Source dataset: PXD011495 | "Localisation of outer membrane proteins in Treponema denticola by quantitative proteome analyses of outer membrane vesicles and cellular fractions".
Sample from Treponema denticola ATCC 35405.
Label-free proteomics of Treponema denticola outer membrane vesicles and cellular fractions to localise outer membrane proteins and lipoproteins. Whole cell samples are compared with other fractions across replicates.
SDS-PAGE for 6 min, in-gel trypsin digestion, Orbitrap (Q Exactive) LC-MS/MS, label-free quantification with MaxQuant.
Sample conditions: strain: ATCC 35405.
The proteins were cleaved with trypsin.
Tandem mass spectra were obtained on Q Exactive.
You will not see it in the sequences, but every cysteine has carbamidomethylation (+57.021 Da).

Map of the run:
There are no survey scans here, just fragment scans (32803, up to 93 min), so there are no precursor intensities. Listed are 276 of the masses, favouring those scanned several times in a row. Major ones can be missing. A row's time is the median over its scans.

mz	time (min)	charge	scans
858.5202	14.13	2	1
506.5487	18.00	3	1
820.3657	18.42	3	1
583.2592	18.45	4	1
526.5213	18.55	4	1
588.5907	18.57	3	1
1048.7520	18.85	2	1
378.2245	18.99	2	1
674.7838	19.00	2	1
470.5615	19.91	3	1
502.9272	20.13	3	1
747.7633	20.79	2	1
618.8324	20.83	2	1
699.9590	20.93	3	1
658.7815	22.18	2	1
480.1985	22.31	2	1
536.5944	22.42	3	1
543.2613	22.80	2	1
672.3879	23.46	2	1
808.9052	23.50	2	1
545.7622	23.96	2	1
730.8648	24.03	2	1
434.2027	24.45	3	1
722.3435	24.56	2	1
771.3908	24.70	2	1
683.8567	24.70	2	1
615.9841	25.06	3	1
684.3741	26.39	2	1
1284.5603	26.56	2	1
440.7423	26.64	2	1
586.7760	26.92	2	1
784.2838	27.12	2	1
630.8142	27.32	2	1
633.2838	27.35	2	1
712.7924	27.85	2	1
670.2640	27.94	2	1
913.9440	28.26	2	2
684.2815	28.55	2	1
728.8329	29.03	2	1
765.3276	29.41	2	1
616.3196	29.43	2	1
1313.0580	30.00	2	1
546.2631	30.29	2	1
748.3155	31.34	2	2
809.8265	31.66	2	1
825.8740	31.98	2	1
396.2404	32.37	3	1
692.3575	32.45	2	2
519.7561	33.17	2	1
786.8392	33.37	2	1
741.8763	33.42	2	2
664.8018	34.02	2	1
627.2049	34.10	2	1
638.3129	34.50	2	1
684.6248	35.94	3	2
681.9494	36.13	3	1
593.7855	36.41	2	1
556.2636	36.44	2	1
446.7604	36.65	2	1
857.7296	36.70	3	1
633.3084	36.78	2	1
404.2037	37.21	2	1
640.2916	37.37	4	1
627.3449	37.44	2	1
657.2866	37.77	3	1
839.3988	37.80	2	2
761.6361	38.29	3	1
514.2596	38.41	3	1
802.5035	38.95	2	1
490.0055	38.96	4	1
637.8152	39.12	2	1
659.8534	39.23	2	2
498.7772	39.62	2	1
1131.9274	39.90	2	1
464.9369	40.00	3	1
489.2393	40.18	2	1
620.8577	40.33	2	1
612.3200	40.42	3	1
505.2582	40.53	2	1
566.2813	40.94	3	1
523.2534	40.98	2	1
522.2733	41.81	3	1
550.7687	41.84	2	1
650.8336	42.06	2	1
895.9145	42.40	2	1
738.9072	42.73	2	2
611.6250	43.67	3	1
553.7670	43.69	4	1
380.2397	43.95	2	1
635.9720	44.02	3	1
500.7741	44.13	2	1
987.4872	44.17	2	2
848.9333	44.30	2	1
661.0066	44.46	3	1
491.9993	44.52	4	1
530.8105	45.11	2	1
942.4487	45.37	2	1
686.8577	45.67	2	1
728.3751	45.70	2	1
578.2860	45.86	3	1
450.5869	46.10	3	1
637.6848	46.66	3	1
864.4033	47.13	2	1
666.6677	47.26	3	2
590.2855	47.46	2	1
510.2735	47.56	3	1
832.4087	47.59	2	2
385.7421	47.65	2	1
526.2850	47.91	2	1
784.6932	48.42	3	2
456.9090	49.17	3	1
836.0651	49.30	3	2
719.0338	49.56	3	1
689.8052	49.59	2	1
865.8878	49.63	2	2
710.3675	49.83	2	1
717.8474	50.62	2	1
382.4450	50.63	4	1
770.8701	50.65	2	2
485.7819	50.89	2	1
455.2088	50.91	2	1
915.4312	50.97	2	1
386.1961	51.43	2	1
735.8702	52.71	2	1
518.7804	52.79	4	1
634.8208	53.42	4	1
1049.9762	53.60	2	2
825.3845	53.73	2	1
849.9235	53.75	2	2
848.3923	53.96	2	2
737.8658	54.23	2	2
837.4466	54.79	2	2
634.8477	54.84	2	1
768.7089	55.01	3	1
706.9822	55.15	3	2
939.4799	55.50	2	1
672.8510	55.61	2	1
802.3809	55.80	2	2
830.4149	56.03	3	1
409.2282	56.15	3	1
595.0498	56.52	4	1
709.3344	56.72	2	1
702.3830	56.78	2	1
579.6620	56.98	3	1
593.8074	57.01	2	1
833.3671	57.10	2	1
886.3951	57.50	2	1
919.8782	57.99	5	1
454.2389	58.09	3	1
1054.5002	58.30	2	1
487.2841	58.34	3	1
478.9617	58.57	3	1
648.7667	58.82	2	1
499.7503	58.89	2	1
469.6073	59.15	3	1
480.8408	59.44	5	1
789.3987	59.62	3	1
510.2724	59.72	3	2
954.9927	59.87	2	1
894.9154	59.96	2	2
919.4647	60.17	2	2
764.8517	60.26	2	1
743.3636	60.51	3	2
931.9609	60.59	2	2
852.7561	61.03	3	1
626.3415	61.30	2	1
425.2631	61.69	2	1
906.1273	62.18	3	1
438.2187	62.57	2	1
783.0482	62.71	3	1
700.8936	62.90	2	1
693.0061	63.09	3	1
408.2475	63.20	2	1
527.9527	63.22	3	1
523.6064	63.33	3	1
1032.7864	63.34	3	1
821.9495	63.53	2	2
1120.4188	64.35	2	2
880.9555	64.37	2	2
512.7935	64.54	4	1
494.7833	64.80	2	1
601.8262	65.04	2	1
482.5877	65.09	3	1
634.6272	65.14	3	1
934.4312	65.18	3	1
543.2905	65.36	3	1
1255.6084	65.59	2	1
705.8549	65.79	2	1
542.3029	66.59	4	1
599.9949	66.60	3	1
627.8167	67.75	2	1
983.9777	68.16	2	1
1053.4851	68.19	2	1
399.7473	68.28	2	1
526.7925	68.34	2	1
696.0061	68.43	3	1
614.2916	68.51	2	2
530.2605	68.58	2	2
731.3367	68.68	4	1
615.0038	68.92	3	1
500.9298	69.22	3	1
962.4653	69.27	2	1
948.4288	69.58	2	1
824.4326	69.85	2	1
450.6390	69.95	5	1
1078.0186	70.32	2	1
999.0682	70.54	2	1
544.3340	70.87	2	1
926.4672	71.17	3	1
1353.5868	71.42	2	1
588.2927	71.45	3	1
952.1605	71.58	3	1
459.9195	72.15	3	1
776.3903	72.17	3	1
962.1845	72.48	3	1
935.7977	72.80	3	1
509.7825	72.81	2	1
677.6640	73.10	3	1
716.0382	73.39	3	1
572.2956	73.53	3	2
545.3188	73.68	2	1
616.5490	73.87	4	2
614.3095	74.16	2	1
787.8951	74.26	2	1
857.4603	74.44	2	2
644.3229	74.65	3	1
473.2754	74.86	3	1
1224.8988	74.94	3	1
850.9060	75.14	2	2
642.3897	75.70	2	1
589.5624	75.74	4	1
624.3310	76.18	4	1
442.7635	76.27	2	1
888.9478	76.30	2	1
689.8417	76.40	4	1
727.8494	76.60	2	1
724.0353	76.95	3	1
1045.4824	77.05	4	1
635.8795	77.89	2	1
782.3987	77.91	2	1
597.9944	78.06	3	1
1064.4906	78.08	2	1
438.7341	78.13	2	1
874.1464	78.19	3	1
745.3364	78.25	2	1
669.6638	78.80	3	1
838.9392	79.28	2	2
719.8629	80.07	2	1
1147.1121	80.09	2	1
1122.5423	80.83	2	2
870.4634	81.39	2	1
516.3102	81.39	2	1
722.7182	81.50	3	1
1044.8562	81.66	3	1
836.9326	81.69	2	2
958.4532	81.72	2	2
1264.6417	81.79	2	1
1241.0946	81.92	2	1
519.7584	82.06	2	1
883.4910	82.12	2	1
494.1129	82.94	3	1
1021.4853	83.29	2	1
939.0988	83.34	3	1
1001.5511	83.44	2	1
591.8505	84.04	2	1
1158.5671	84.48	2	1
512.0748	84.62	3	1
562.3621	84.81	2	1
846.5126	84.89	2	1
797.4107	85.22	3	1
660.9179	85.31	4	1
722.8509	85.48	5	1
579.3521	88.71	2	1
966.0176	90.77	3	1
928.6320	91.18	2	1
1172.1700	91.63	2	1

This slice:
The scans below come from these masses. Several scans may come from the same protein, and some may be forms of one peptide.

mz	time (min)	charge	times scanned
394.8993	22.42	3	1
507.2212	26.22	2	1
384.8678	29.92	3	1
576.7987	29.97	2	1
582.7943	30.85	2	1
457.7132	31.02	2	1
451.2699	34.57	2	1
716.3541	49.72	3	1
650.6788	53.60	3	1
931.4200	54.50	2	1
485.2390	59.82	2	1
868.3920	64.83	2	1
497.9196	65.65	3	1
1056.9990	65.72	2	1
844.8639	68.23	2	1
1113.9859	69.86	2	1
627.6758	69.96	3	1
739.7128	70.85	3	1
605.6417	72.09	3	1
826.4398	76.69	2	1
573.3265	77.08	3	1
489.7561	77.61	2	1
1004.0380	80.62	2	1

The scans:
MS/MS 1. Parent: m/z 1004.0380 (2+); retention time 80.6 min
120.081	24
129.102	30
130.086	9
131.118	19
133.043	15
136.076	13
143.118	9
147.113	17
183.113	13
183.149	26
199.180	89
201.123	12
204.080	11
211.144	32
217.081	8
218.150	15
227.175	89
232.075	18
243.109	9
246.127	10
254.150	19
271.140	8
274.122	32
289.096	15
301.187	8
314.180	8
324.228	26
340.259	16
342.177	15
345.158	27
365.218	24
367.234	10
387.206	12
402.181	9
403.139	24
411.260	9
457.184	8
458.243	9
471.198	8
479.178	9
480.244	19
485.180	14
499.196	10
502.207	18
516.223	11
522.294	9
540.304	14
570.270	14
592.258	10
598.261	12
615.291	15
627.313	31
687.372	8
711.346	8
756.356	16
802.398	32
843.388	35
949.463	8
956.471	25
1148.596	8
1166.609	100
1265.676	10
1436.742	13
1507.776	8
Marked peaks:
- y1+, 147.113
- y2+, 218.150
- y3+, 365.218
- y4+, 480.244
- y5+, 627.313
- y6+, 756.356
- y7+, 843.388
- y8+, 956.471
- y10+, 1166.609
- y11+, 1265.676
- y13+, 1436.742
- y14+, 1507.776
- b2+, 227.175
- b3+, 340.259
- y1-H2O+, 129.102
- y1-NH3+, 130.086
- y2-NH3+, 201.123
- y10-H2O+, 1148.596
- a2+, 199.180
- PI-CO internal, 183.149
- CA-CO internal, 204.080
- PI internal, 211.144
- SE internal, 217.081
- CA internal, 232.075
- AGN internal, 243.109
- LC-CO internal, 246.127
- GNV internal, 271.140
- LC internal, 274.122
- CAG internal, 289.096
- PIL internal, 324.228
- AGNV internal, 342.177
- LCA internal, 345.158
- ILC internal, 387.206
- LCAG internal, 402.181
- CAGN internal, 403.139
- PILS internal, 411.260
- ILCA internal, 458.243
- SEFD internal, 479.178
- PILSE internal, 540.304
- PILSEF internal, 687.372
- immonium F, 120.081
- immonium C(cam), 133.043
Sequence: LILCAGNVPILSEFDFAK (prob. 99%)
From: Carboxylesterase family protein (TDE_0521, Q73QC2)

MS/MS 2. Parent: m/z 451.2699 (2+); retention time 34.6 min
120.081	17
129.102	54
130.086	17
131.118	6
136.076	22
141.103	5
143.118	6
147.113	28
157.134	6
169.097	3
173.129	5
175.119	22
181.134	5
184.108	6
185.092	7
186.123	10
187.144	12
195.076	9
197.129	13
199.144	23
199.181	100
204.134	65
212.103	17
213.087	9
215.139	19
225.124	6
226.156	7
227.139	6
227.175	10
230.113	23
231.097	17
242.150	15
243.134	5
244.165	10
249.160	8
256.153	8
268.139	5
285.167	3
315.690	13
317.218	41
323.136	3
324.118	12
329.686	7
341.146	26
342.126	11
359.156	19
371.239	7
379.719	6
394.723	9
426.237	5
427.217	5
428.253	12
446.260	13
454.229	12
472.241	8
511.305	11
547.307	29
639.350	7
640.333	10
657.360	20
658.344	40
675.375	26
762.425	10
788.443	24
Marked peaks:
- y1+, 147.113
- y2+, 204.134
- y3+, 317.218
- y4+, 446.260
- y5+, 547.307
- y6+, 675.375
- y7+, 788.443
- b2+, 227.175
- y1-H2O+, 129.102
- y1-NH3+, 130.086
- y2-H2O+, 186.123
- y4-H2O+, 428.253
- y6-H2O+, 657.360
- y6-NH3+, 658.344
- a2+, 199.181
- QT-H2O internal, 212.103
- TE-H2O internal, 213.087
- EI-CO internal, 215.139
- EI-H2O internal, 225.124
- QT internal, 230.113
- TE internal, 231.097
- IQ internal, 242.150
- EI internal, 243.134
- QTE-H2O internal, 341.146
- QTE internal, 359.156
- IQTE internal, 472.241
Sequence: IIQTEIGK (prob. 99%)
From: Carboxylesterase family protein (TDE_0521, Q73QC2)

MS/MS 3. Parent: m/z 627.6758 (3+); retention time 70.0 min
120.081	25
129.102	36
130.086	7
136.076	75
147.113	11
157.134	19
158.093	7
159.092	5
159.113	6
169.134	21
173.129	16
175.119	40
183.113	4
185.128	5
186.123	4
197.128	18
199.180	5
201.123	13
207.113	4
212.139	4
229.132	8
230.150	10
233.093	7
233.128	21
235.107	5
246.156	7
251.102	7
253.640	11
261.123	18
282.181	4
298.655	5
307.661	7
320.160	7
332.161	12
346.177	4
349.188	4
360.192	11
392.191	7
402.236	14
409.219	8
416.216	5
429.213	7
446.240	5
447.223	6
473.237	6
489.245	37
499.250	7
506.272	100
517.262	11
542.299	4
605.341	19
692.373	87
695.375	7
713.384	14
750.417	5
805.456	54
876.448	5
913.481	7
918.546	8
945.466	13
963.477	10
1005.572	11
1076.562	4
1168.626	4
Marked peaks:
- y1+, 175.119
- y2+, 246.156
- y3+, 409.219
- y4+, 506.272
- y4++, 253.640
- y5+, 605.341
- y6+, 692.373
- y7+, 805.456
- y8+, 918.546
- y9+, 1005.572
- y10+, 1168.626
- b2+, 230.150
- b4+, 416.216
- b5+, 517.262
- b6++, 307.661
- b7+, 713.384
- b8+, 876.448
- b9+, 963.477
- b10+, 1076.562
- y1-NH3+, 158.093
- y2-NH3+, 229.132
- y3-NH3+, 392.191
- y4-NH3+, 489.245
- b2-H2O+, 212.139
- b5-H2O+, 499.250
- b6-H2O++, 298.655
- b7-H2O+, 695.375
- b9-H2O+, 945.466
- b9-H2O++, 473.237
- PV-CO internal, 169.134
- SI-CO internal, 173.129
- SI-H2O internal, 183.113
- PV internal, 197.128
- SI internal, 201.123
- YA-CO internal, 207.113
- YS-H2O internal, 233.093
- PY-CO internal, 233.128
- YA internal, 235.107
- YS internal, 251.102
- PY internal, 261.123
- PYA internal, 332.161
- PVY internal, 360.192
- PVYS internal, 447.223
- immonium Y, 136.076
Sequence: TKEGTPVYSILSVPYAR (prob. 99%)
From: Carboxylesterase family protein (TDE_0521, Q73QC2)

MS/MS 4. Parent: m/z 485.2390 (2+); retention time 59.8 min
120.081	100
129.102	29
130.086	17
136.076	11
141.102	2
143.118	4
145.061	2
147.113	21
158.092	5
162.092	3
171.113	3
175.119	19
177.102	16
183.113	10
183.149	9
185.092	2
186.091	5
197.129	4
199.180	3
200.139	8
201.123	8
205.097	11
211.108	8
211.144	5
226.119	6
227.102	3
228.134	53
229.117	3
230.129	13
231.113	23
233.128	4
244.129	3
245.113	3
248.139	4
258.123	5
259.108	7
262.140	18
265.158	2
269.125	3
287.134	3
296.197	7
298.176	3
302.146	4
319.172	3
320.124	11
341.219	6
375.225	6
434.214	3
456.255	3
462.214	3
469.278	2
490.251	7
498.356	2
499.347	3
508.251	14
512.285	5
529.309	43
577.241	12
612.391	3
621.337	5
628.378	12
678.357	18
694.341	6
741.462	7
Marked peaks:
- y1+, 147.113
- y2+, 262.140
- y3+, 375.225
- y4+, 490.251
- y6+, 694.341
- y1-H2O+, 129.102
- y1-NH3+, 130.086
- y2-H2O+, 244.129
- y2-NH3+, 245.113
- b2-H2O+, 258.123
- b2-NH3+, 259.108
- b4-H2O+, 462.214
- b5-H2O+, 577.241
- a2+, 248.139
- GFD internal, 320.124
- immonium F, 120.081
Sequence: QFGFDIDK (prob. 95%)
From: Conserved domain protein (TDE_0948, Q73P51)

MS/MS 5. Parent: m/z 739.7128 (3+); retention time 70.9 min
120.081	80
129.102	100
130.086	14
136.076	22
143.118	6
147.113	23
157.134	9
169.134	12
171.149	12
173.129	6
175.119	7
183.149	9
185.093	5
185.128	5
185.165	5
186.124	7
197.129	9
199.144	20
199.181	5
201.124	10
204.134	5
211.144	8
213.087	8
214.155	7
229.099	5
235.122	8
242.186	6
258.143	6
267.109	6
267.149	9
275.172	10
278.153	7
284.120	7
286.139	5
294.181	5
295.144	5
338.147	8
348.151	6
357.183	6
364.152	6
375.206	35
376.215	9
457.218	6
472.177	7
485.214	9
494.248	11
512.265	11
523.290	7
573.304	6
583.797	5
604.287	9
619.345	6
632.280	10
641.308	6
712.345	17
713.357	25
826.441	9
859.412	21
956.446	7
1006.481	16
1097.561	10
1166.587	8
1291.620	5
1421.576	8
Marked peaks:
- y1+, 147.113
- y2+, 278.153
- y3+, 375.206
- y4+, 512.265
- y5+, 641.308
- y6+, 712.345
- y7+, 859.412
- y8+, 1006.481
- y11+, 1291.620
- b2+, 242.186
- b7+, 713.357
- b7++, 357.183
- b8+, 826.441
- b11+, 1097.561
- y1-H2O+, 129.102
- y1-NH3+, 130.086
- DGI internal, 286.139
- AEH internal, 338.147
- FAEH internal, 485.214
- immonium F, 120.081
Sequence: LKGGQNDIVDGIFFAEHPMK picked at isotope +1 (prob. 99%)
From: Carboxylesterase family protein (TDE_0521, Q73QC2)

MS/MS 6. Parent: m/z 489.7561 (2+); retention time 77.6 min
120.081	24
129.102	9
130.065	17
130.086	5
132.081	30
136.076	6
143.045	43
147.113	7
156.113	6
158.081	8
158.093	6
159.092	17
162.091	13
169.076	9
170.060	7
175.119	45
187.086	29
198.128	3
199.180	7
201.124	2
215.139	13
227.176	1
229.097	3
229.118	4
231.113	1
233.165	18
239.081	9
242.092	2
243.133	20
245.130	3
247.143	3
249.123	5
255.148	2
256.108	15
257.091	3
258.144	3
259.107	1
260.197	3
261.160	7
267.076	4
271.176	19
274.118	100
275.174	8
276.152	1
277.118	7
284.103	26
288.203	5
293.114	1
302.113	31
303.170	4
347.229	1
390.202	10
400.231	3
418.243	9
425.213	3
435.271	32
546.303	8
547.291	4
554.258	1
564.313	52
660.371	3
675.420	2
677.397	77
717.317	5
Marked peaks:
- y1+, 175.119
- y2+, 288.203
- y3+, 435.271
- y4+, 564.313
- y5+, 677.397
- b2+, 302.113
- y1-NH3+, 158.093
- y2-NH3+, 271.176
- y3-NH3+, 418.243
- y4-H2O+, 546.303
- y4-NH3+, 547.291
- y5-NH3+, 660.371
- b2-H2O+, 284.103
- a2+, 274.118
- IE-CO internal, 215.139
- FI-CO internal, 233.165
- IE internal, 243.133
- EF-CO internal, 249.123
- EF-H2O internal, 259.107
- FI internal, 261.160
- EF internal, 277.118
- IEF internal, 390.202
- immonium F, 120.081
- immonium W, 159.092
Sequence: DWIEFIR (prob. 99%)
From: Carboxylesterase family protein (TDE_0521, Q73QC2)

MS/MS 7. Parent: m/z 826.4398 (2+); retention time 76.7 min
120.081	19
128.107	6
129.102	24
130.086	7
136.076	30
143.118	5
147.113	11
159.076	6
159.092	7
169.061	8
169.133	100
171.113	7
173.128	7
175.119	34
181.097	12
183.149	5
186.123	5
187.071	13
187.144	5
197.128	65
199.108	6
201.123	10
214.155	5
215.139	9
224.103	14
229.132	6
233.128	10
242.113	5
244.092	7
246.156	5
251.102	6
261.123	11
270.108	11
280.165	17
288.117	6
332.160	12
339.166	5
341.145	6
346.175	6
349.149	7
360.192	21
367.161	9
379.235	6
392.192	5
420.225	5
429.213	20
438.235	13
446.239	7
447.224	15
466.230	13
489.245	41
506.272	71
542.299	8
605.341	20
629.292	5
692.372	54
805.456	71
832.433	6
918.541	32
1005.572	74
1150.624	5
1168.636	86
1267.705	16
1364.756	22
Against scan 3, the neutral mass is about 229.14 Da lighter. The peaks in common include that scan's y2+, y4+, y5+, y6+, y7+, y8+, y9+ and y10+. Shifted by that mass: scan 3's b4+ to 187.071 (b2+ here), b5+ to 288.117 (b3+ here).
Marked peaks:
- y1+, 175.119
- y2+, 246.156
- y4+, 506.272
- y5+, 605.341
- y6+, 692.372
- y7+, 805.456
- y8+, 918.541
- y9+, 1005.572
- y10+, 1168.636
- y11+, 1267.705
- y12+, 1364.756
- b2+, 187.071
- b3+, 288.117
- y2-NH3+, 229.132
- y3-NH3+, 392.192
- y4-NH3+, 489.245
- y10-H2O+, 1150.624
- b2-H2O+, 169.061
- b3-H2O+, 270.108
- b4-H2O+, 367.161
- b5-H2O+, 466.230
- b6-H2O+, 629.292
- a2+, 159.076
- PV-CO internal, 169.133
- TP-CO internal, 171.113
- SI-CO internal, 173.128
- TP-H2O internal, 181.097
- PV internal, 197.128
- TP internal, 199.108
- SI internal, 201.123
- PY-CO internal, 233.128
- YS internal, 251.102
- PY internal, 261.123
- PYA internal, 332.160
- PVY internal, 360.192
- PVYS internal, 447.224
- immonium Y, 136.076
Sequence: EGTPVYSILSVPYAR (prob. 99%)
From: Carboxylesterase family protein (TDE_0521, Q73QC2)

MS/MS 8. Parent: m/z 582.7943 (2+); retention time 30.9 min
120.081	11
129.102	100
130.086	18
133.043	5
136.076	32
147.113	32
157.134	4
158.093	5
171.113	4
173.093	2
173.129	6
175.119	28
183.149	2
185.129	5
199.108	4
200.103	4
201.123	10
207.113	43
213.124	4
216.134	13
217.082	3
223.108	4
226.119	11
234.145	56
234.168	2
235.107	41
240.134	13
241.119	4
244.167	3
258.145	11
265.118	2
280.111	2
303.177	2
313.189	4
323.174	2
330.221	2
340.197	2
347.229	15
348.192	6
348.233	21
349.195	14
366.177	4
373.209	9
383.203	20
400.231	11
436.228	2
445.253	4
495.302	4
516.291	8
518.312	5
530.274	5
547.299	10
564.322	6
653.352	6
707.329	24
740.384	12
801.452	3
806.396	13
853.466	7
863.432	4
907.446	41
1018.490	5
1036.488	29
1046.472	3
Marked peaks:
- y1+, 175.119
- y2+, 303.177
- y3+, 400.231
- y4+, 547.299
- y5+, 707.329
- y6+, 806.396
- y7+, 907.446
- y8+, 1036.488
- b2+, 258.145
- y1-NH3+, 158.093
- y3-NH3+, 383.203
- y4-NH3+, 530.274
- b2-H2O+, 240.134
- b2-NH3+, 241.119
- immonium F, 120.081
- immonium C(cam), 133.043
Sequence: KETVCFPQR (prob. 99%)
From: Carboxylesterase family protein (TDE_0521, Q73QC2)

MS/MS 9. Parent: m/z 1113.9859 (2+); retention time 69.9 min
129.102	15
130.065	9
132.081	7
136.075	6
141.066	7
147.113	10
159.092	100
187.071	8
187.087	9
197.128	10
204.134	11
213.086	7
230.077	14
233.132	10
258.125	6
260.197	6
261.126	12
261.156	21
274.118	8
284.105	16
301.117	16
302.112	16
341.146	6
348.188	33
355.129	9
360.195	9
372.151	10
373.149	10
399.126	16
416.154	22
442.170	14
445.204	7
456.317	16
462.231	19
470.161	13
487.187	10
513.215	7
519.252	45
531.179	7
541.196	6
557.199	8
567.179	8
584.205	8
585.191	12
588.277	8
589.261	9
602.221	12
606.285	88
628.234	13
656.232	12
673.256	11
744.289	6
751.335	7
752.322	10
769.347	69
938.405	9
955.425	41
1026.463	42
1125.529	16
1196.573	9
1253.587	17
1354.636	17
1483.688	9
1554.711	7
Marked peaks:
- y1+, 147.113
- y2+, 204.134
- y3+, 261.156
- y4+, 348.188
- y5+, 462.231
- y6+, 519.252
- y7+, 606.285
- y8+, 769.347
- y9+, 955.425
- y10+, 1026.463
- y11+, 1125.529
- y12+, 1196.573
- y13+, 1253.587
- y14+, 1354.636
- y15+, 1483.688
- y16+, 1554.711
- b2+, 187.071
- b3+, 373.149
- b5+, 602.221
- b6+, 673.256
- b7+, 744.289
- y1-H2O+, 129.102
- y5-NH3+, 445.204
- y7-H2O+, 588.277
- y7-NH3+, 589.261
- y8-H2O+, 751.335
- y8-NH3+, 752.322
- y9-NH3+, 938.405
- b4-NH3+, 470.161
- b5-H2O+, 584.205
- b5-NH3+, 585.191
- b6-NH3+, 656.232
- ND internal, 230.077
- AW internal, 258.125
- DW-CO internal, 274.118
- DW internal, 302.112
- NDAA internal, 372.151
- DWN internal, 416.154
- DWND internal, 531.179
- immonium Y, 136.075
- immonium W, 159.092
Sequence: ADWNDAAETGAVAWYSGNSGGK (prob. 99%)
From: Sulfatase-modifying factor enzyme-like domain-containing protein (TDE_0945, Q73P54)

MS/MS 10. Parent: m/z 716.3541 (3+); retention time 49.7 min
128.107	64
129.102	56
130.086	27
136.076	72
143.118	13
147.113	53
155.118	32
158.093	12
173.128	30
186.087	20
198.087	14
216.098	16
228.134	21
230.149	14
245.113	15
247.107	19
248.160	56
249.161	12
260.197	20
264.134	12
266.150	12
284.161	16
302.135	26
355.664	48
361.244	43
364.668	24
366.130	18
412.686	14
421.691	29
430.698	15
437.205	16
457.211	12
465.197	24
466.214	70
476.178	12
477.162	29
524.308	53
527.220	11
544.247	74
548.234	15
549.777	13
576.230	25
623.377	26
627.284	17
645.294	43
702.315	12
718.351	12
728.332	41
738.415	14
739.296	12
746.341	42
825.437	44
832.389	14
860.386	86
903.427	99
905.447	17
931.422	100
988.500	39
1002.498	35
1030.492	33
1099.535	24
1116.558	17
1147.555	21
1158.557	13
Marked peaks:
- y1+, 147.113
- y2+, 248.160
- y3+, 361.244
- y4+, 524.308
- y5+, 623.377
- y7+, 825.437
- y8+, 988.500
- y9+, 1116.558
- b5+, 544.247
- b6+, 645.294
- b7+, 746.341
- b8+, 860.386
- b8++, 430.698
- b9+, 931.422
- b9++, 466.214
- b10+, 1030.492
- b11+, 1158.557
- y1-H2O+, 129.102
- y1-NH3+, 130.086
- y2-H2O+, 230.149
- y9-NH3+, 1099.535
- y9-H2O++, 549.777
- b5-NH3+, 527.220
- b6-H2O+, 627.284
- b7-H2O+, 728.332
- b7-H2O++, 364.668
- b8-H2O++, 421.691
- b9-H2O++, 457.211
- a7+, 718.351
- a8+, 832.389
- a9+, 903.427
- a10+, 1002.498
- QG-CO internal, 158.093
- QG internal, 186.087
- TN-H2O internal, 198.087
- TN internal, 216.098
- VQ internal, 228.134
- SDV internal, 302.135
- YSD internal, 366.130
- YSDV internal, 465.197
- immonium Y, 136.076
Sequence: RQGSDTTNAVQYSDVYLTK picked at isotope +1 (prob. 99%)
From: Sulfatase-modifying factor enzyme-like domain-containing protein (TDE_0945, Q73P54)

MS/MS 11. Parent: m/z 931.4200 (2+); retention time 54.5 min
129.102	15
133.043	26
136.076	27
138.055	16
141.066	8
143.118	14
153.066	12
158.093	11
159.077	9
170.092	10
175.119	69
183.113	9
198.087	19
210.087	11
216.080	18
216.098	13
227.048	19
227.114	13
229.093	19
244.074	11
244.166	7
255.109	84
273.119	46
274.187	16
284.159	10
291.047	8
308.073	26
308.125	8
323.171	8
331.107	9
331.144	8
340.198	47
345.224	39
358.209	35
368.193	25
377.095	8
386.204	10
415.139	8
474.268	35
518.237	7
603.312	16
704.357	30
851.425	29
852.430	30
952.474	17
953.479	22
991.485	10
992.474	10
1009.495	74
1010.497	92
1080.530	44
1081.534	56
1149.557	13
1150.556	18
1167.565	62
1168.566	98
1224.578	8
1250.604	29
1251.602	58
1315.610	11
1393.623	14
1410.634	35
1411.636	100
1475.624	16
Marked peaks: no assignments
Sequence: unknown

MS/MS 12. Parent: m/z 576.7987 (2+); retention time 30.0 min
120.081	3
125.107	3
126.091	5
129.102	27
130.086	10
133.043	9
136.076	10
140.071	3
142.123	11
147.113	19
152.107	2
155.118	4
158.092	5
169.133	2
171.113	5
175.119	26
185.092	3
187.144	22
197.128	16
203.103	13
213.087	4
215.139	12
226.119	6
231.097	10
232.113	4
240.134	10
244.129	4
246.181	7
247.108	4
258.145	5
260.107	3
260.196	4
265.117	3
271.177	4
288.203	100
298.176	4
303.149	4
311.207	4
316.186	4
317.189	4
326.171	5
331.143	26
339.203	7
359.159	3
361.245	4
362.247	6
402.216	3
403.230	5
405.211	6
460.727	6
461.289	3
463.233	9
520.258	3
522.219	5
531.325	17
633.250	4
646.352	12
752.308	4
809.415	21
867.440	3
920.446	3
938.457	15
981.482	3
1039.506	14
Marked peaks:
- y1+, 175.119
- y2+, 288.203
- y3+, 403.230
- y4+, 531.325
- y5+, 646.352
- y6+, 809.415
- y6++, 405.211
- y7+, 938.457
- y8+, 1039.506
- y8++, 520.258
- b2+, 215.139
- y1-NH3+, 158.092
- y2-NH3+, 271.177
- y7-H2O+, 920.446
- y7-H2O++, 460.727
- b2-H2O+, 197.128
- b3-H2O+, 326.171
- a2+, 187.144
- a3+, 316.186
- TE-CO internal, 203.103
- TE-H2O internal, 213.087
- TE internal, 231.097
- DK internal, 244.129
- DKD internal, 359.159
- YDKD internal, 522.219
- immonium Y, 136.076
Sequence: ITEYDKDIR (prob. 99%)
From: Carboxylesterase family protein (TDE_0521, Q73QC2)

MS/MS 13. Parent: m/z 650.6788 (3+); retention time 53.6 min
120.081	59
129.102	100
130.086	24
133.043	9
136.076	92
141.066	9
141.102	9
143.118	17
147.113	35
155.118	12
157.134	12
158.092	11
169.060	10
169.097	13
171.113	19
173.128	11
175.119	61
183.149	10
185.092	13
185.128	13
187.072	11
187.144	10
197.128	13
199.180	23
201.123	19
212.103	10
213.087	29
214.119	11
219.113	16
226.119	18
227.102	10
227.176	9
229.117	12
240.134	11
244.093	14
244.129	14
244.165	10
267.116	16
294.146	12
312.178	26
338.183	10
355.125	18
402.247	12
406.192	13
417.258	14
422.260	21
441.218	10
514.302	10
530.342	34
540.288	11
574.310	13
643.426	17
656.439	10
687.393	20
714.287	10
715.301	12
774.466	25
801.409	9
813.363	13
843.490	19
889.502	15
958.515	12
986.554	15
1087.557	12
Marked peaks:
- y1+, 147.113
- y3+, 417.258
- y4+, 530.342
- y5+, 643.426
- y6+, 774.466
- y7+, 889.502
- y8+, 986.554
- b2+, 227.176
- y1-H2O+, 129.102
- y1-NH3+, 130.086
- a2+, 199.180
- immonium Y, 136.076
Sequence: ILDKQDYSPDMIINRK picked at isotope +1 (prob. 99%)
From: Carboxylesterase family protein (TDE_0521, Q73QC2)

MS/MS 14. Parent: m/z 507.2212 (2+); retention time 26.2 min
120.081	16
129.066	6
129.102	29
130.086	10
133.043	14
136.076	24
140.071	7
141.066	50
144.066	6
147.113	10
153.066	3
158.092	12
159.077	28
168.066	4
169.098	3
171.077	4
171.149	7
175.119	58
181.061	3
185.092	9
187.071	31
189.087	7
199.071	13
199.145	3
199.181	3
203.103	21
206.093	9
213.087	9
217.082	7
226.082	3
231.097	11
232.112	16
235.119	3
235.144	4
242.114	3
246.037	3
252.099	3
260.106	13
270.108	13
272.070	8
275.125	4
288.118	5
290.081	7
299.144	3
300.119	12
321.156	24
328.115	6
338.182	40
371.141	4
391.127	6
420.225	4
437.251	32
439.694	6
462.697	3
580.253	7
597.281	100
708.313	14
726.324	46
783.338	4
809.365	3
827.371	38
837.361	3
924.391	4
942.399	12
Marked peaks:
- y1+, 175.119
- y2+, 338.182
- y3+, 437.251
- y4+, 597.281
- y4++, 299.144
- y5+, 726.324
- y6+, 827.371
- y7+, 942.399
- b2+, 187.071
- b3+, 288.118
- y1-NH3+, 158.092
- y2-NH3+, 321.156
- y3-NH3+, 420.225
- y4-NH3+, 580.253
- y5-H2O+, 708.313
- y6-H2O+, 809.365
- y7-H2O+, 924.391
- y7-H2O++, 462.697
- b3-H2O+, 270.108
- a2+, 159.077
- DT-CO internal, 189.087
- DT-H2O internal, 199.071
- TE-CO internal, 203.103
- TE-H2O internal, 213.087
- DT internal, 217.082
- TE internal, 231.097
- CV-CO internal, 232.112
- CV internal, 260.106
- EC-H2O internal, 272.070
- EC internal, 290.081
- TEC internal, 391.127
- immonium C(cam), 133.043
- immonium Y, 136.076
Sequence: ADTECVYR (prob. 99%)
From: Sulfatase-modifying factor enzyme-like domain-containing protein (TDE_0945, Q73P54)

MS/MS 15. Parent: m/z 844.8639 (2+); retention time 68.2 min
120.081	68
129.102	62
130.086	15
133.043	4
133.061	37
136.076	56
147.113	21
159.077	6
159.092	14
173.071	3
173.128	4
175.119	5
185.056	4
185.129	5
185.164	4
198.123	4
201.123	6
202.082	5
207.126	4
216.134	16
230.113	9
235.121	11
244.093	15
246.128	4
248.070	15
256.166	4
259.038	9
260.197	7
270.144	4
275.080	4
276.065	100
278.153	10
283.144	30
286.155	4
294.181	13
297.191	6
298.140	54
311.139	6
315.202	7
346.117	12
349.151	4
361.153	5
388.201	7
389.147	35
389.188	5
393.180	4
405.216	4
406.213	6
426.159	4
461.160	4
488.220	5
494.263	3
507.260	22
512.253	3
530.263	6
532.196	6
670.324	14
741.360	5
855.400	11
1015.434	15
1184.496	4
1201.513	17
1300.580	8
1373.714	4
Marked peaks:
- y1+, 147.113
- y2+, 278.153
- y3+, 406.213
- y4+, 507.260
- y5+, 670.324
- y6+, 741.360
- y7+, 855.400
- y8+, 1015.434
- y9+, 1201.513
- y10+, 1300.580
- b2+, 276.065
- b3+, 389.147
- b4+, 488.220
- y1-H2O+, 129.102
- y1-NH3+, 130.086
- y3-H2O+, 388.201
- y3-NH3+, 389.188
- y9-NH3+, 1184.496
- a2+, 248.070
- a3+, 361.153
- TQ internal, 230.113
- CN internal, 275.080
- VW internal, 286.155
- CNA internal, 346.117
- NAY internal, 349.151
- YTQ internal, 393.180
- WCN internal, 461.160
- WCNA internal, 532.196
- immonium C(cam), 133.043
- immonium Y, 136.076
- immonium W, 159.092
Sequence: DCIVWCNAYTQMK (prob. 99%)
From: Sulfatase-modifying factor enzyme-like domain-containing protein (TDE_0945, Q73P54)

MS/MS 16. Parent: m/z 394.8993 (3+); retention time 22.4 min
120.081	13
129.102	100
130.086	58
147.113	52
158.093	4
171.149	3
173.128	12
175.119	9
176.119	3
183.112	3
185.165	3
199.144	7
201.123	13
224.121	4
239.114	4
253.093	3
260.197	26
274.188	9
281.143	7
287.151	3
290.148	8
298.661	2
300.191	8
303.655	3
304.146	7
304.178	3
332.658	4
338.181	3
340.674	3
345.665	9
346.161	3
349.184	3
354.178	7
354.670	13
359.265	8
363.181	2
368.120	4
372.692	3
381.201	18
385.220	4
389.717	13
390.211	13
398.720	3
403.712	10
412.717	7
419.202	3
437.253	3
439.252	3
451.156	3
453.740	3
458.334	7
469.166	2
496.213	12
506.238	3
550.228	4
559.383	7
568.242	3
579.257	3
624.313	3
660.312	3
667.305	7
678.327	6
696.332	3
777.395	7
Marked peaks:
- y1+, 147.113
- y2+, 260.197
- y3+, 359.265
- y4+, 458.334
- y5+, 559.383
- b2++, 129.102
- b5+, 624.313
- b6++, 363.181
- b7++, 412.717
- y1-NH3+, 130.086
- b5-H2O++, 303.655
- b5-NH3++, 304.146
- b6-H2O++, 354.178
- b6-NH3++, 354.670
- b7-H2O++, 403.712
- b8-NH3++, 453.740
- VV-CO internal, 171.149
- TV-CO internal, 173.128
- TV-H2O internal, 183.112
- VV internal, 199.144
- TV internal, 201.123
- HT internal, 239.114
- DH internal, 253.093
- TVV internal, 300.191
- HTV internal, 338.181
- DDH internal, 368.120
- HTVV internal, 437.253
- DDHT internal, 469.166
- KDDH internal, 496.213
Sequence: KKDDHTVVLK (prob. 99%)
From: Sulfatase-modifying factor enzyme-like domain-containing protein (TDE_0945, Q73P54)

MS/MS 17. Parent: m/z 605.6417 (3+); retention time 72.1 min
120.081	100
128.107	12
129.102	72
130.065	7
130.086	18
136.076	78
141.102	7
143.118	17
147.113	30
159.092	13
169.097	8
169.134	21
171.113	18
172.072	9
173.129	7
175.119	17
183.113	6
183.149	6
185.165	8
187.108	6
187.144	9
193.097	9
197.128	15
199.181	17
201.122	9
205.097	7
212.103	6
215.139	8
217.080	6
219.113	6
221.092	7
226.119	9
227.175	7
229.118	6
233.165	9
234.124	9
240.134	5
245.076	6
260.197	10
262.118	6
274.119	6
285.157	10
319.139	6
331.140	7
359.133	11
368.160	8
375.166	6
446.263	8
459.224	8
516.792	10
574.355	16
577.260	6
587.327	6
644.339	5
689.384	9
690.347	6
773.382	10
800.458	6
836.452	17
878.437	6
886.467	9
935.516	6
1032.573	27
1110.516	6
Marked peaks:
- y1+, 147.113
- y2+, 260.197
- y4+, 446.263
- y5+, 574.355
- y6+, 689.384
- y7+, 836.452
- y8+, 935.516
- y9+, 1032.573
- y9++, 516.792
- b2+, 171.113
- b3+, 285.157
- y1-H2O+, 129.102
- y1-NH3+, 130.086
- a2+, 143.118
- PV-CO internal, 169.134
- GN internal, 172.072
- GY-CO internal, 193.097
- PV internal, 197.128
- FG internal, 205.097
- GY internal, 221.092
- NF-CO internal, 234.124
- NF internal, 262.118
- GNF internal, 319.139
- FGY internal, 368.160
- PVFD internal, 459.224
- PVFDKG internal, 644.339
- immonium F, 120.081
- immonium Y, 136.076
Sequence: IGNFGYMPVFDKGEIK (prob. 99%)
From: Carboxylesterase family protein (TDE_0521, Q73QC2)

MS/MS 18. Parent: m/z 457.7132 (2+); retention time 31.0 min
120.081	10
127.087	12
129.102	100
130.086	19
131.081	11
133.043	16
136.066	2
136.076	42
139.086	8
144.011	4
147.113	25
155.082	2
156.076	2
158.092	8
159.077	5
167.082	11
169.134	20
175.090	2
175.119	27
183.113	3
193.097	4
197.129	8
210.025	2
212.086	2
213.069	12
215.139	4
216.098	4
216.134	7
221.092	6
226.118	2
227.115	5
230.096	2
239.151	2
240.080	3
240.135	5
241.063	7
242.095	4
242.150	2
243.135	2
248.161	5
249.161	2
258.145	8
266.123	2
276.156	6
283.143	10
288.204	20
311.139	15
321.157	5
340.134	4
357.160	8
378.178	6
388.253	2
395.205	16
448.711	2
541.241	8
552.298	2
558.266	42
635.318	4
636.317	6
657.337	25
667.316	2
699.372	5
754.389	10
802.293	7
Marked peaks:
- y1+, 175.119
- y3+, 395.205
- y4+, 558.266
- y5+, 657.337
- y6+, 754.389
- b3+, 357.160
- y1-NH3+, 158.092
- y2-NH3+, 321.157
- y3-NH3+, 378.178
- y4-NH3+, 541.241
- b2-H2O+, 240.080
- a1+, 133.043
- a2+, 230.096
- prec-H2O++, 448.711
- immonium Y, 136.076
Sequence: CPVYGYR (prob. 99%)
From: Carboxylesterase family protein (TDE_0521, Q73QC2)

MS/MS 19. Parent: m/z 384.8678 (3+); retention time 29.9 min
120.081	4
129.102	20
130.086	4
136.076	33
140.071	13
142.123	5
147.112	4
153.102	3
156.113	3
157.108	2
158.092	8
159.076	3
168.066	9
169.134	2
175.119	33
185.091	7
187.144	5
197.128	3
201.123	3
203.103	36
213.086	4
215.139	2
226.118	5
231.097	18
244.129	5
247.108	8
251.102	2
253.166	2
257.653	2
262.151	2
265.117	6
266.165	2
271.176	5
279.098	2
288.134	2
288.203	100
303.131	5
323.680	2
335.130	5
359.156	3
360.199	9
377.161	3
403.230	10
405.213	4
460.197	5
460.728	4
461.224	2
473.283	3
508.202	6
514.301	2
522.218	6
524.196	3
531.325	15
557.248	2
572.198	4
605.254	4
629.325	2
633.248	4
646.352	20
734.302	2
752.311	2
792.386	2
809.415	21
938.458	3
Same neutral mass as scan 12, in a different charge state and at about the same time. The peaks in common include scan 12's y1+, y2+, y3+, y4+, y5+, y6+, y6++ and y7+.
Marked peaks:
- y1+, 175.119
- y2+, 288.203
- y3+, 403.230
- y4+, 531.325
- y4++, 266.165
- y5+, 646.352
- y5++, 323.680
- y6+, 809.415
- y6++, 405.213
- y7+, 938.458
- b2+, 215.139
- y1-H2O+, 157.108
- y1-NH3+, 158.092
- y2-NH3+, 271.176
- y4-NH3+, 514.301
- y4-NH3++, 257.653
- y5-NH3+, 629.325
- y6-NH3+, 792.386
- y7-H2O++, 460.728
- y7-NH3++, 461.224
- b2-H2O+, 197.128
- a2+, 187.144
- TE-CO internal, 203.103
- TE-H2O internal, 213.086
- TE internal, 231.097
- DK internal, 244.129
- YD-CO internal, 251.102
- YD internal, 279.098
- DKD internal, 359.156
- YDKD internal, 522.218
- immonium Y, 136.076
Sequence: ITEYDKDIR (prob. 99%)
From: Carboxylesterase family protein (TDE_0521, Q73QC2)

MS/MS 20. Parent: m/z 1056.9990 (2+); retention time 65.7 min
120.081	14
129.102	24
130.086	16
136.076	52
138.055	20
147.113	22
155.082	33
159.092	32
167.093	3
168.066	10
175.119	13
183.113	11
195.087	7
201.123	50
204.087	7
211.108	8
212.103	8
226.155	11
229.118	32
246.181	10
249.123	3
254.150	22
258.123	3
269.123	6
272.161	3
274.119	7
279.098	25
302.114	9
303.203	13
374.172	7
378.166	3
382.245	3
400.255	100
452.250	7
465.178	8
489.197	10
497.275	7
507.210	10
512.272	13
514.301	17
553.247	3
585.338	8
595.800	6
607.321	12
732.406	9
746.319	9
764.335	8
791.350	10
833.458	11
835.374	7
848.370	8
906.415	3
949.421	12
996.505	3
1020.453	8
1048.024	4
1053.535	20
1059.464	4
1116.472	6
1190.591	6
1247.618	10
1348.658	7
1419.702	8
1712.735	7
Marked peaks:
- y1+, 147.113
- y2+, 246.181
- y3+, 303.203
- y4+, 400.255
- y5+, 514.301
- y6+, 585.338
- y7+, 732.406
- y8+, 833.458
- y9+, 996.505
- y10+, 1053.535
- y11+, 1190.591
- y11++, 595.800
- y12+, 1247.618
- y13+, 1348.658
- y14+, 1419.702
- b2+, 229.118
- b4+, 507.210
- b6+, 764.335
- b9+, 1059.464
- b10+, 1116.472
- b15+, 1712.735
- y1-H2O+, 129.102
- y1-NH3+, 130.086
- y4-H2O+, 382.245
- y5-NH3+, 497.275
- b2-H2O+, 211.108
- b3-H2O+, 374.172
- b4-H2O+, 489.197
- b6-H2O+, 746.319
- b15-NH3++, 848.370
- a2+, 201.123
- PG internal, 155.082
- GH-CO internal, 167.093
- GH internal, 195.087
- NP internal, 212.103
- TF internal, 249.123
- PGV internal, 254.150
- WA internal, 258.123
- NPG internal, 269.123
- DW-CO internal, 274.119
- YD internal, 279.098
- DW internal, 302.114
- VYD internal, 378.166
- YDW internal, 465.178
- immonium F, 120.081
- immonium Y, 136.076
- immonium W, 159.092
Sequence: EVYDWATGHGYTFANPGVK picked at isotope +1 (prob. 99%)
From: Sulfatase-modifying factor enzyme-like domain-containing protein (TDE_0945, Q73P54)

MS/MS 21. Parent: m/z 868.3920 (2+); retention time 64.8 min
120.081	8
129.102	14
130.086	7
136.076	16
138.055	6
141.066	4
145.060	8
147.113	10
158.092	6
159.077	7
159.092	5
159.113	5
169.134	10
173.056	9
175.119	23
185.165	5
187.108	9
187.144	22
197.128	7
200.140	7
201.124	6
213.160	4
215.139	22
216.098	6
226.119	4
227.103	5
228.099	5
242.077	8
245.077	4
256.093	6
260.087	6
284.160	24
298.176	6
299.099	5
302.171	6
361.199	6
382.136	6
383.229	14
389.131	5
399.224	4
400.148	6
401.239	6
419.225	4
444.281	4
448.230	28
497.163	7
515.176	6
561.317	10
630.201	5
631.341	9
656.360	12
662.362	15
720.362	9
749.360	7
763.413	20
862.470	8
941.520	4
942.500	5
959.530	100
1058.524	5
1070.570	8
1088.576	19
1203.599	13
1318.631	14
Marked peaks:
- y1+, 175.119
- y2+, 361.199
- y3+, 448.230
- y4+, 561.317
- y5+, 662.362
- y6+, 763.413
- y7+, 862.470
- y8+, 959.530
- y9+, 1088.576
- y10+, 1203.599
- y11+, 1318.631
- b2+, 173.056
- b3+, 260.087
- y1-NH3+, 158.092
- y8-H2O+, 941.520
- y8-NH3+, 942.500
- y9-H2O+, 1070.570
- b3-H2O+, 242.077
- b4-H2O+, 299.099
- b5-H2O+, 400.148
- b6-H2O+, 515.176
- b7-H2O+, 630.201
- a2+, 145.060
- GT-H2O internal, 141.066
- GT internal, 159.077
- PV-CO internal, 169.134
- TI-CO internal, 187.144
- PV internal, 197.128
- VT internal, 201.124
- TI internal, 215.139
- EP internal, 227.103
- DE internal, 245.077
- VTT-H2O internal, 284.160
- PVT internal, 298.176
- VTT internal, 302.171
- GTDD internal, 389.131
- PVTT internal, 399.224
- immonium W, 159.092
Sequence: DGSGTDDEPVTTISWR (prob. 99%)
From: Sulfatase-modifying factor enzyme-like domain-containing protein (TDE_0945, Q73P54)

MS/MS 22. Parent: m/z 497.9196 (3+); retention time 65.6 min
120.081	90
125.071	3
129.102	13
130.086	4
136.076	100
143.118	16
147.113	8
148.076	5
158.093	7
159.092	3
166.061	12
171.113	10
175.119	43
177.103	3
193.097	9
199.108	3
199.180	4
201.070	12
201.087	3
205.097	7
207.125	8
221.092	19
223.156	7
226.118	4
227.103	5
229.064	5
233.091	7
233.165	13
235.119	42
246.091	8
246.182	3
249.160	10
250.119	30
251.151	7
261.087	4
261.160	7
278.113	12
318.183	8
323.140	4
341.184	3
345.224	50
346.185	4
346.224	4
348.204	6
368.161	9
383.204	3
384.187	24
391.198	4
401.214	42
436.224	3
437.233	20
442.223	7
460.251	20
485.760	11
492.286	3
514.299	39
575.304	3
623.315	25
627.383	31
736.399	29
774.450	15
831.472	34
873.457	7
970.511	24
Marked peaks:
- y1+, 175.119
- y3+, 345.224
- y4+, 460.251
- y5+, 623.315
- y6+, 736.399
- y7+, 873.457
- y7++, 437.233
- y8+, 970.511
- y8++, 485.760
- b2+, 246.091
- y1-NH3+, 158.093
- b2-NH3+, 229.064
- IPH internal, 348.204
- NYI internal, 391.198
- immonium Y, 136.076
Sequence: MNYIPHLYN[+0.9840]GLR (prob. 99%)
From: Carboxylesterase family protein (TDE_0521, Q73QC2)

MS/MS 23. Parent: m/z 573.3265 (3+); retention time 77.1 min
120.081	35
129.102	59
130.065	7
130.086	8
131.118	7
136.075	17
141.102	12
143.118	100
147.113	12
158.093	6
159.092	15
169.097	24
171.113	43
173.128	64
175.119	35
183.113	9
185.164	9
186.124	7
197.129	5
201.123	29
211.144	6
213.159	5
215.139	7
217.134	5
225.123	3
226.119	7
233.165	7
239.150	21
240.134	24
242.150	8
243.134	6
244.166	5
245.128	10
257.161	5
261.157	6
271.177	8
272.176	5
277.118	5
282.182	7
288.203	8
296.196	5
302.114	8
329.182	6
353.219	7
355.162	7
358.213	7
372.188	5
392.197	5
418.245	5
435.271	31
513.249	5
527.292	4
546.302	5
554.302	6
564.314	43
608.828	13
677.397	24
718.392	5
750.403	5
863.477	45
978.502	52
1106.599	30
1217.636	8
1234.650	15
Compared with scan 6, this peptide measures about 739.46 Da heavier. Recurring here: scan 6's y1+, y2+, y3+, y4+ and y5+.
Marked peaks:
- y1+, 175.119
- y2+, 288.203
- y3+, 435.271
- y4+, 564.314
- y5+, 677.397
- y6+, 863.477
- y7+, 978.502
- y8+, 1106.599
- y9+, 1234.650
- b2+, 171.113
- y1-NH3+, 158.093
- y2-NH3+, 271.177
- y3-NH3+, 418.245
- y4-H2O+, 546.302
- y9-NH3+, 1217.636
- y9-H2O++, 608.828
- b4-H2O+, 353.219
- a2+, 143.118
- IS-CO internal, 173.128
- IS-H2O internal, 183.113
- VI-CO internal, 185.164
- IS internal, 201.123
- VI internal, 213.159
- IE-CO internal, 215.139
- IE-H2O internal, 225.123
- FI-CO internal, 233.165
- IQ internal, 242.150
- IE internal, 243.134
- QK internal, 257.161
- FI internal, 261.157
- EF internal, 277.118
- DW internal, 302.114
- SIQ internal, 329.182
- QKD internal, 372.188
- immonium F, 120.081
- immonium W, 159.092
Sequence: AVISIQKDWIEFIR (prob. 99%)
From: Carboxylesterase family protein (TDE_0521, Q73QC2)

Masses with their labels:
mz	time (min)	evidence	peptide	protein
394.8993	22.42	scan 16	KKDDHTVVLK	Sulfatase-modifying factor enzyme-like domain-containing protein (Q73P54)
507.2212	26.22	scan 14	ADTECVYR	Sulfatase-modifying factor enzyme-like domain-containing protein (Q73P54)
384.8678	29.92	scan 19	ITEYDKDIR	Carboxylesterase family protein (Q73QC2)
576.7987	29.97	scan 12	ITEYDKDIR	Carboxylesterase family protein (Q73QC2)
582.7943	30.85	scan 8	KETVCFPQR	Carboxylesterase family protein (Q73QC2)
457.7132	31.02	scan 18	CPVYGYR	Carboxylesterase family protein (Q73QC2)
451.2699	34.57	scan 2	IIQTEIGK	Carboxylesterase family protein (Q73QC2)
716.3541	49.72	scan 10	RQGSDTTNAVQYSDVYLTK picked at isotope +1	Sulfatase-modifying factor enzyme-like domain-containing protein (Q73P54)
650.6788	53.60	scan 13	ILDKQDYSPDMIINRK picked at isotope +1	Carboxylesterase family protein (Q73QC2)
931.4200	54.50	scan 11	unassigned	-
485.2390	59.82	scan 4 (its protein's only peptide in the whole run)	QFGFDIDK	Conserved domain protein (Q73P51) (rests on one peptide)
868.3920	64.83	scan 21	DGSGTDDEPVTTISWR	Sulfatase-modifying factor enzyme-like domain-containing protein (Q73P54)
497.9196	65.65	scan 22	MNYIPHLYN[+0.9840]GLR	Carboxylesterase family protein (Q73QC2)
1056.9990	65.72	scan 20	EVYDWATGHGYTFANPGVK picked at isotope +1	Sulfatase-modifying factor enzyme-like domain-containing protein (Q73P54)
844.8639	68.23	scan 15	DCIVWCNAYTQMK	Sulfatase-modifying factor enzyme-like domain-containing protein (Q73P54)
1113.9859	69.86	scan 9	ADWNDAAETGAVAWYSGNSGGK	Sulfatase-modifying factor enzyme-like domain-containing protein (Q73P54)
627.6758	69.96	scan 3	TKEGTPVYSILSVPYAR	Carboxylesterase family protein (Q73QC2)
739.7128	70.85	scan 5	LKGGQNDIVDGIFFAEHPMK picked at isotope +1	Carboxylesterase family protein (Q73QC2)
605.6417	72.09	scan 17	IGNFGYMPVFDKGEIK	Carboxylesterase family protein (Q73QC2)
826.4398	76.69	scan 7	EGTPVYSILSVPYAR	Carboxylesterase family protein (Q73QC2)
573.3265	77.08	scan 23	AVISIQKDWIEFIR	Carboxylesterase family protein (Q73QC2)
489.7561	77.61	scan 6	DWIEFIR	Carboxylesterase family protein (Q73QC2)
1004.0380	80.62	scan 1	LILCAGNVPILSEFDFAK	Carboxylesterase family protein (Q73QC2)

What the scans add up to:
- Scans 1, 2, 3, 5, 6, 7, 8, 12, 13, 17, 18, 19, 22 and 23: 13 peptides of Carboxylesterase family protein (TDE_0521, Q73QC2). These scans cover residues 3-10, 19-35, 44-67, 150-165, 222-239, 268-287, 383-401, 430-443 and 459-467 of its 498 residues.
- Scans 9, 10, 14, 15, 16, 20 and 21: 7 peptides of Sulfatase-modifying factor enzyme-like domain-containing protein (TDE_0945, Q73P54). These scans cover residues 129-147, 150-178, 183-200, 234-252 and 261-282 of its 370 residues.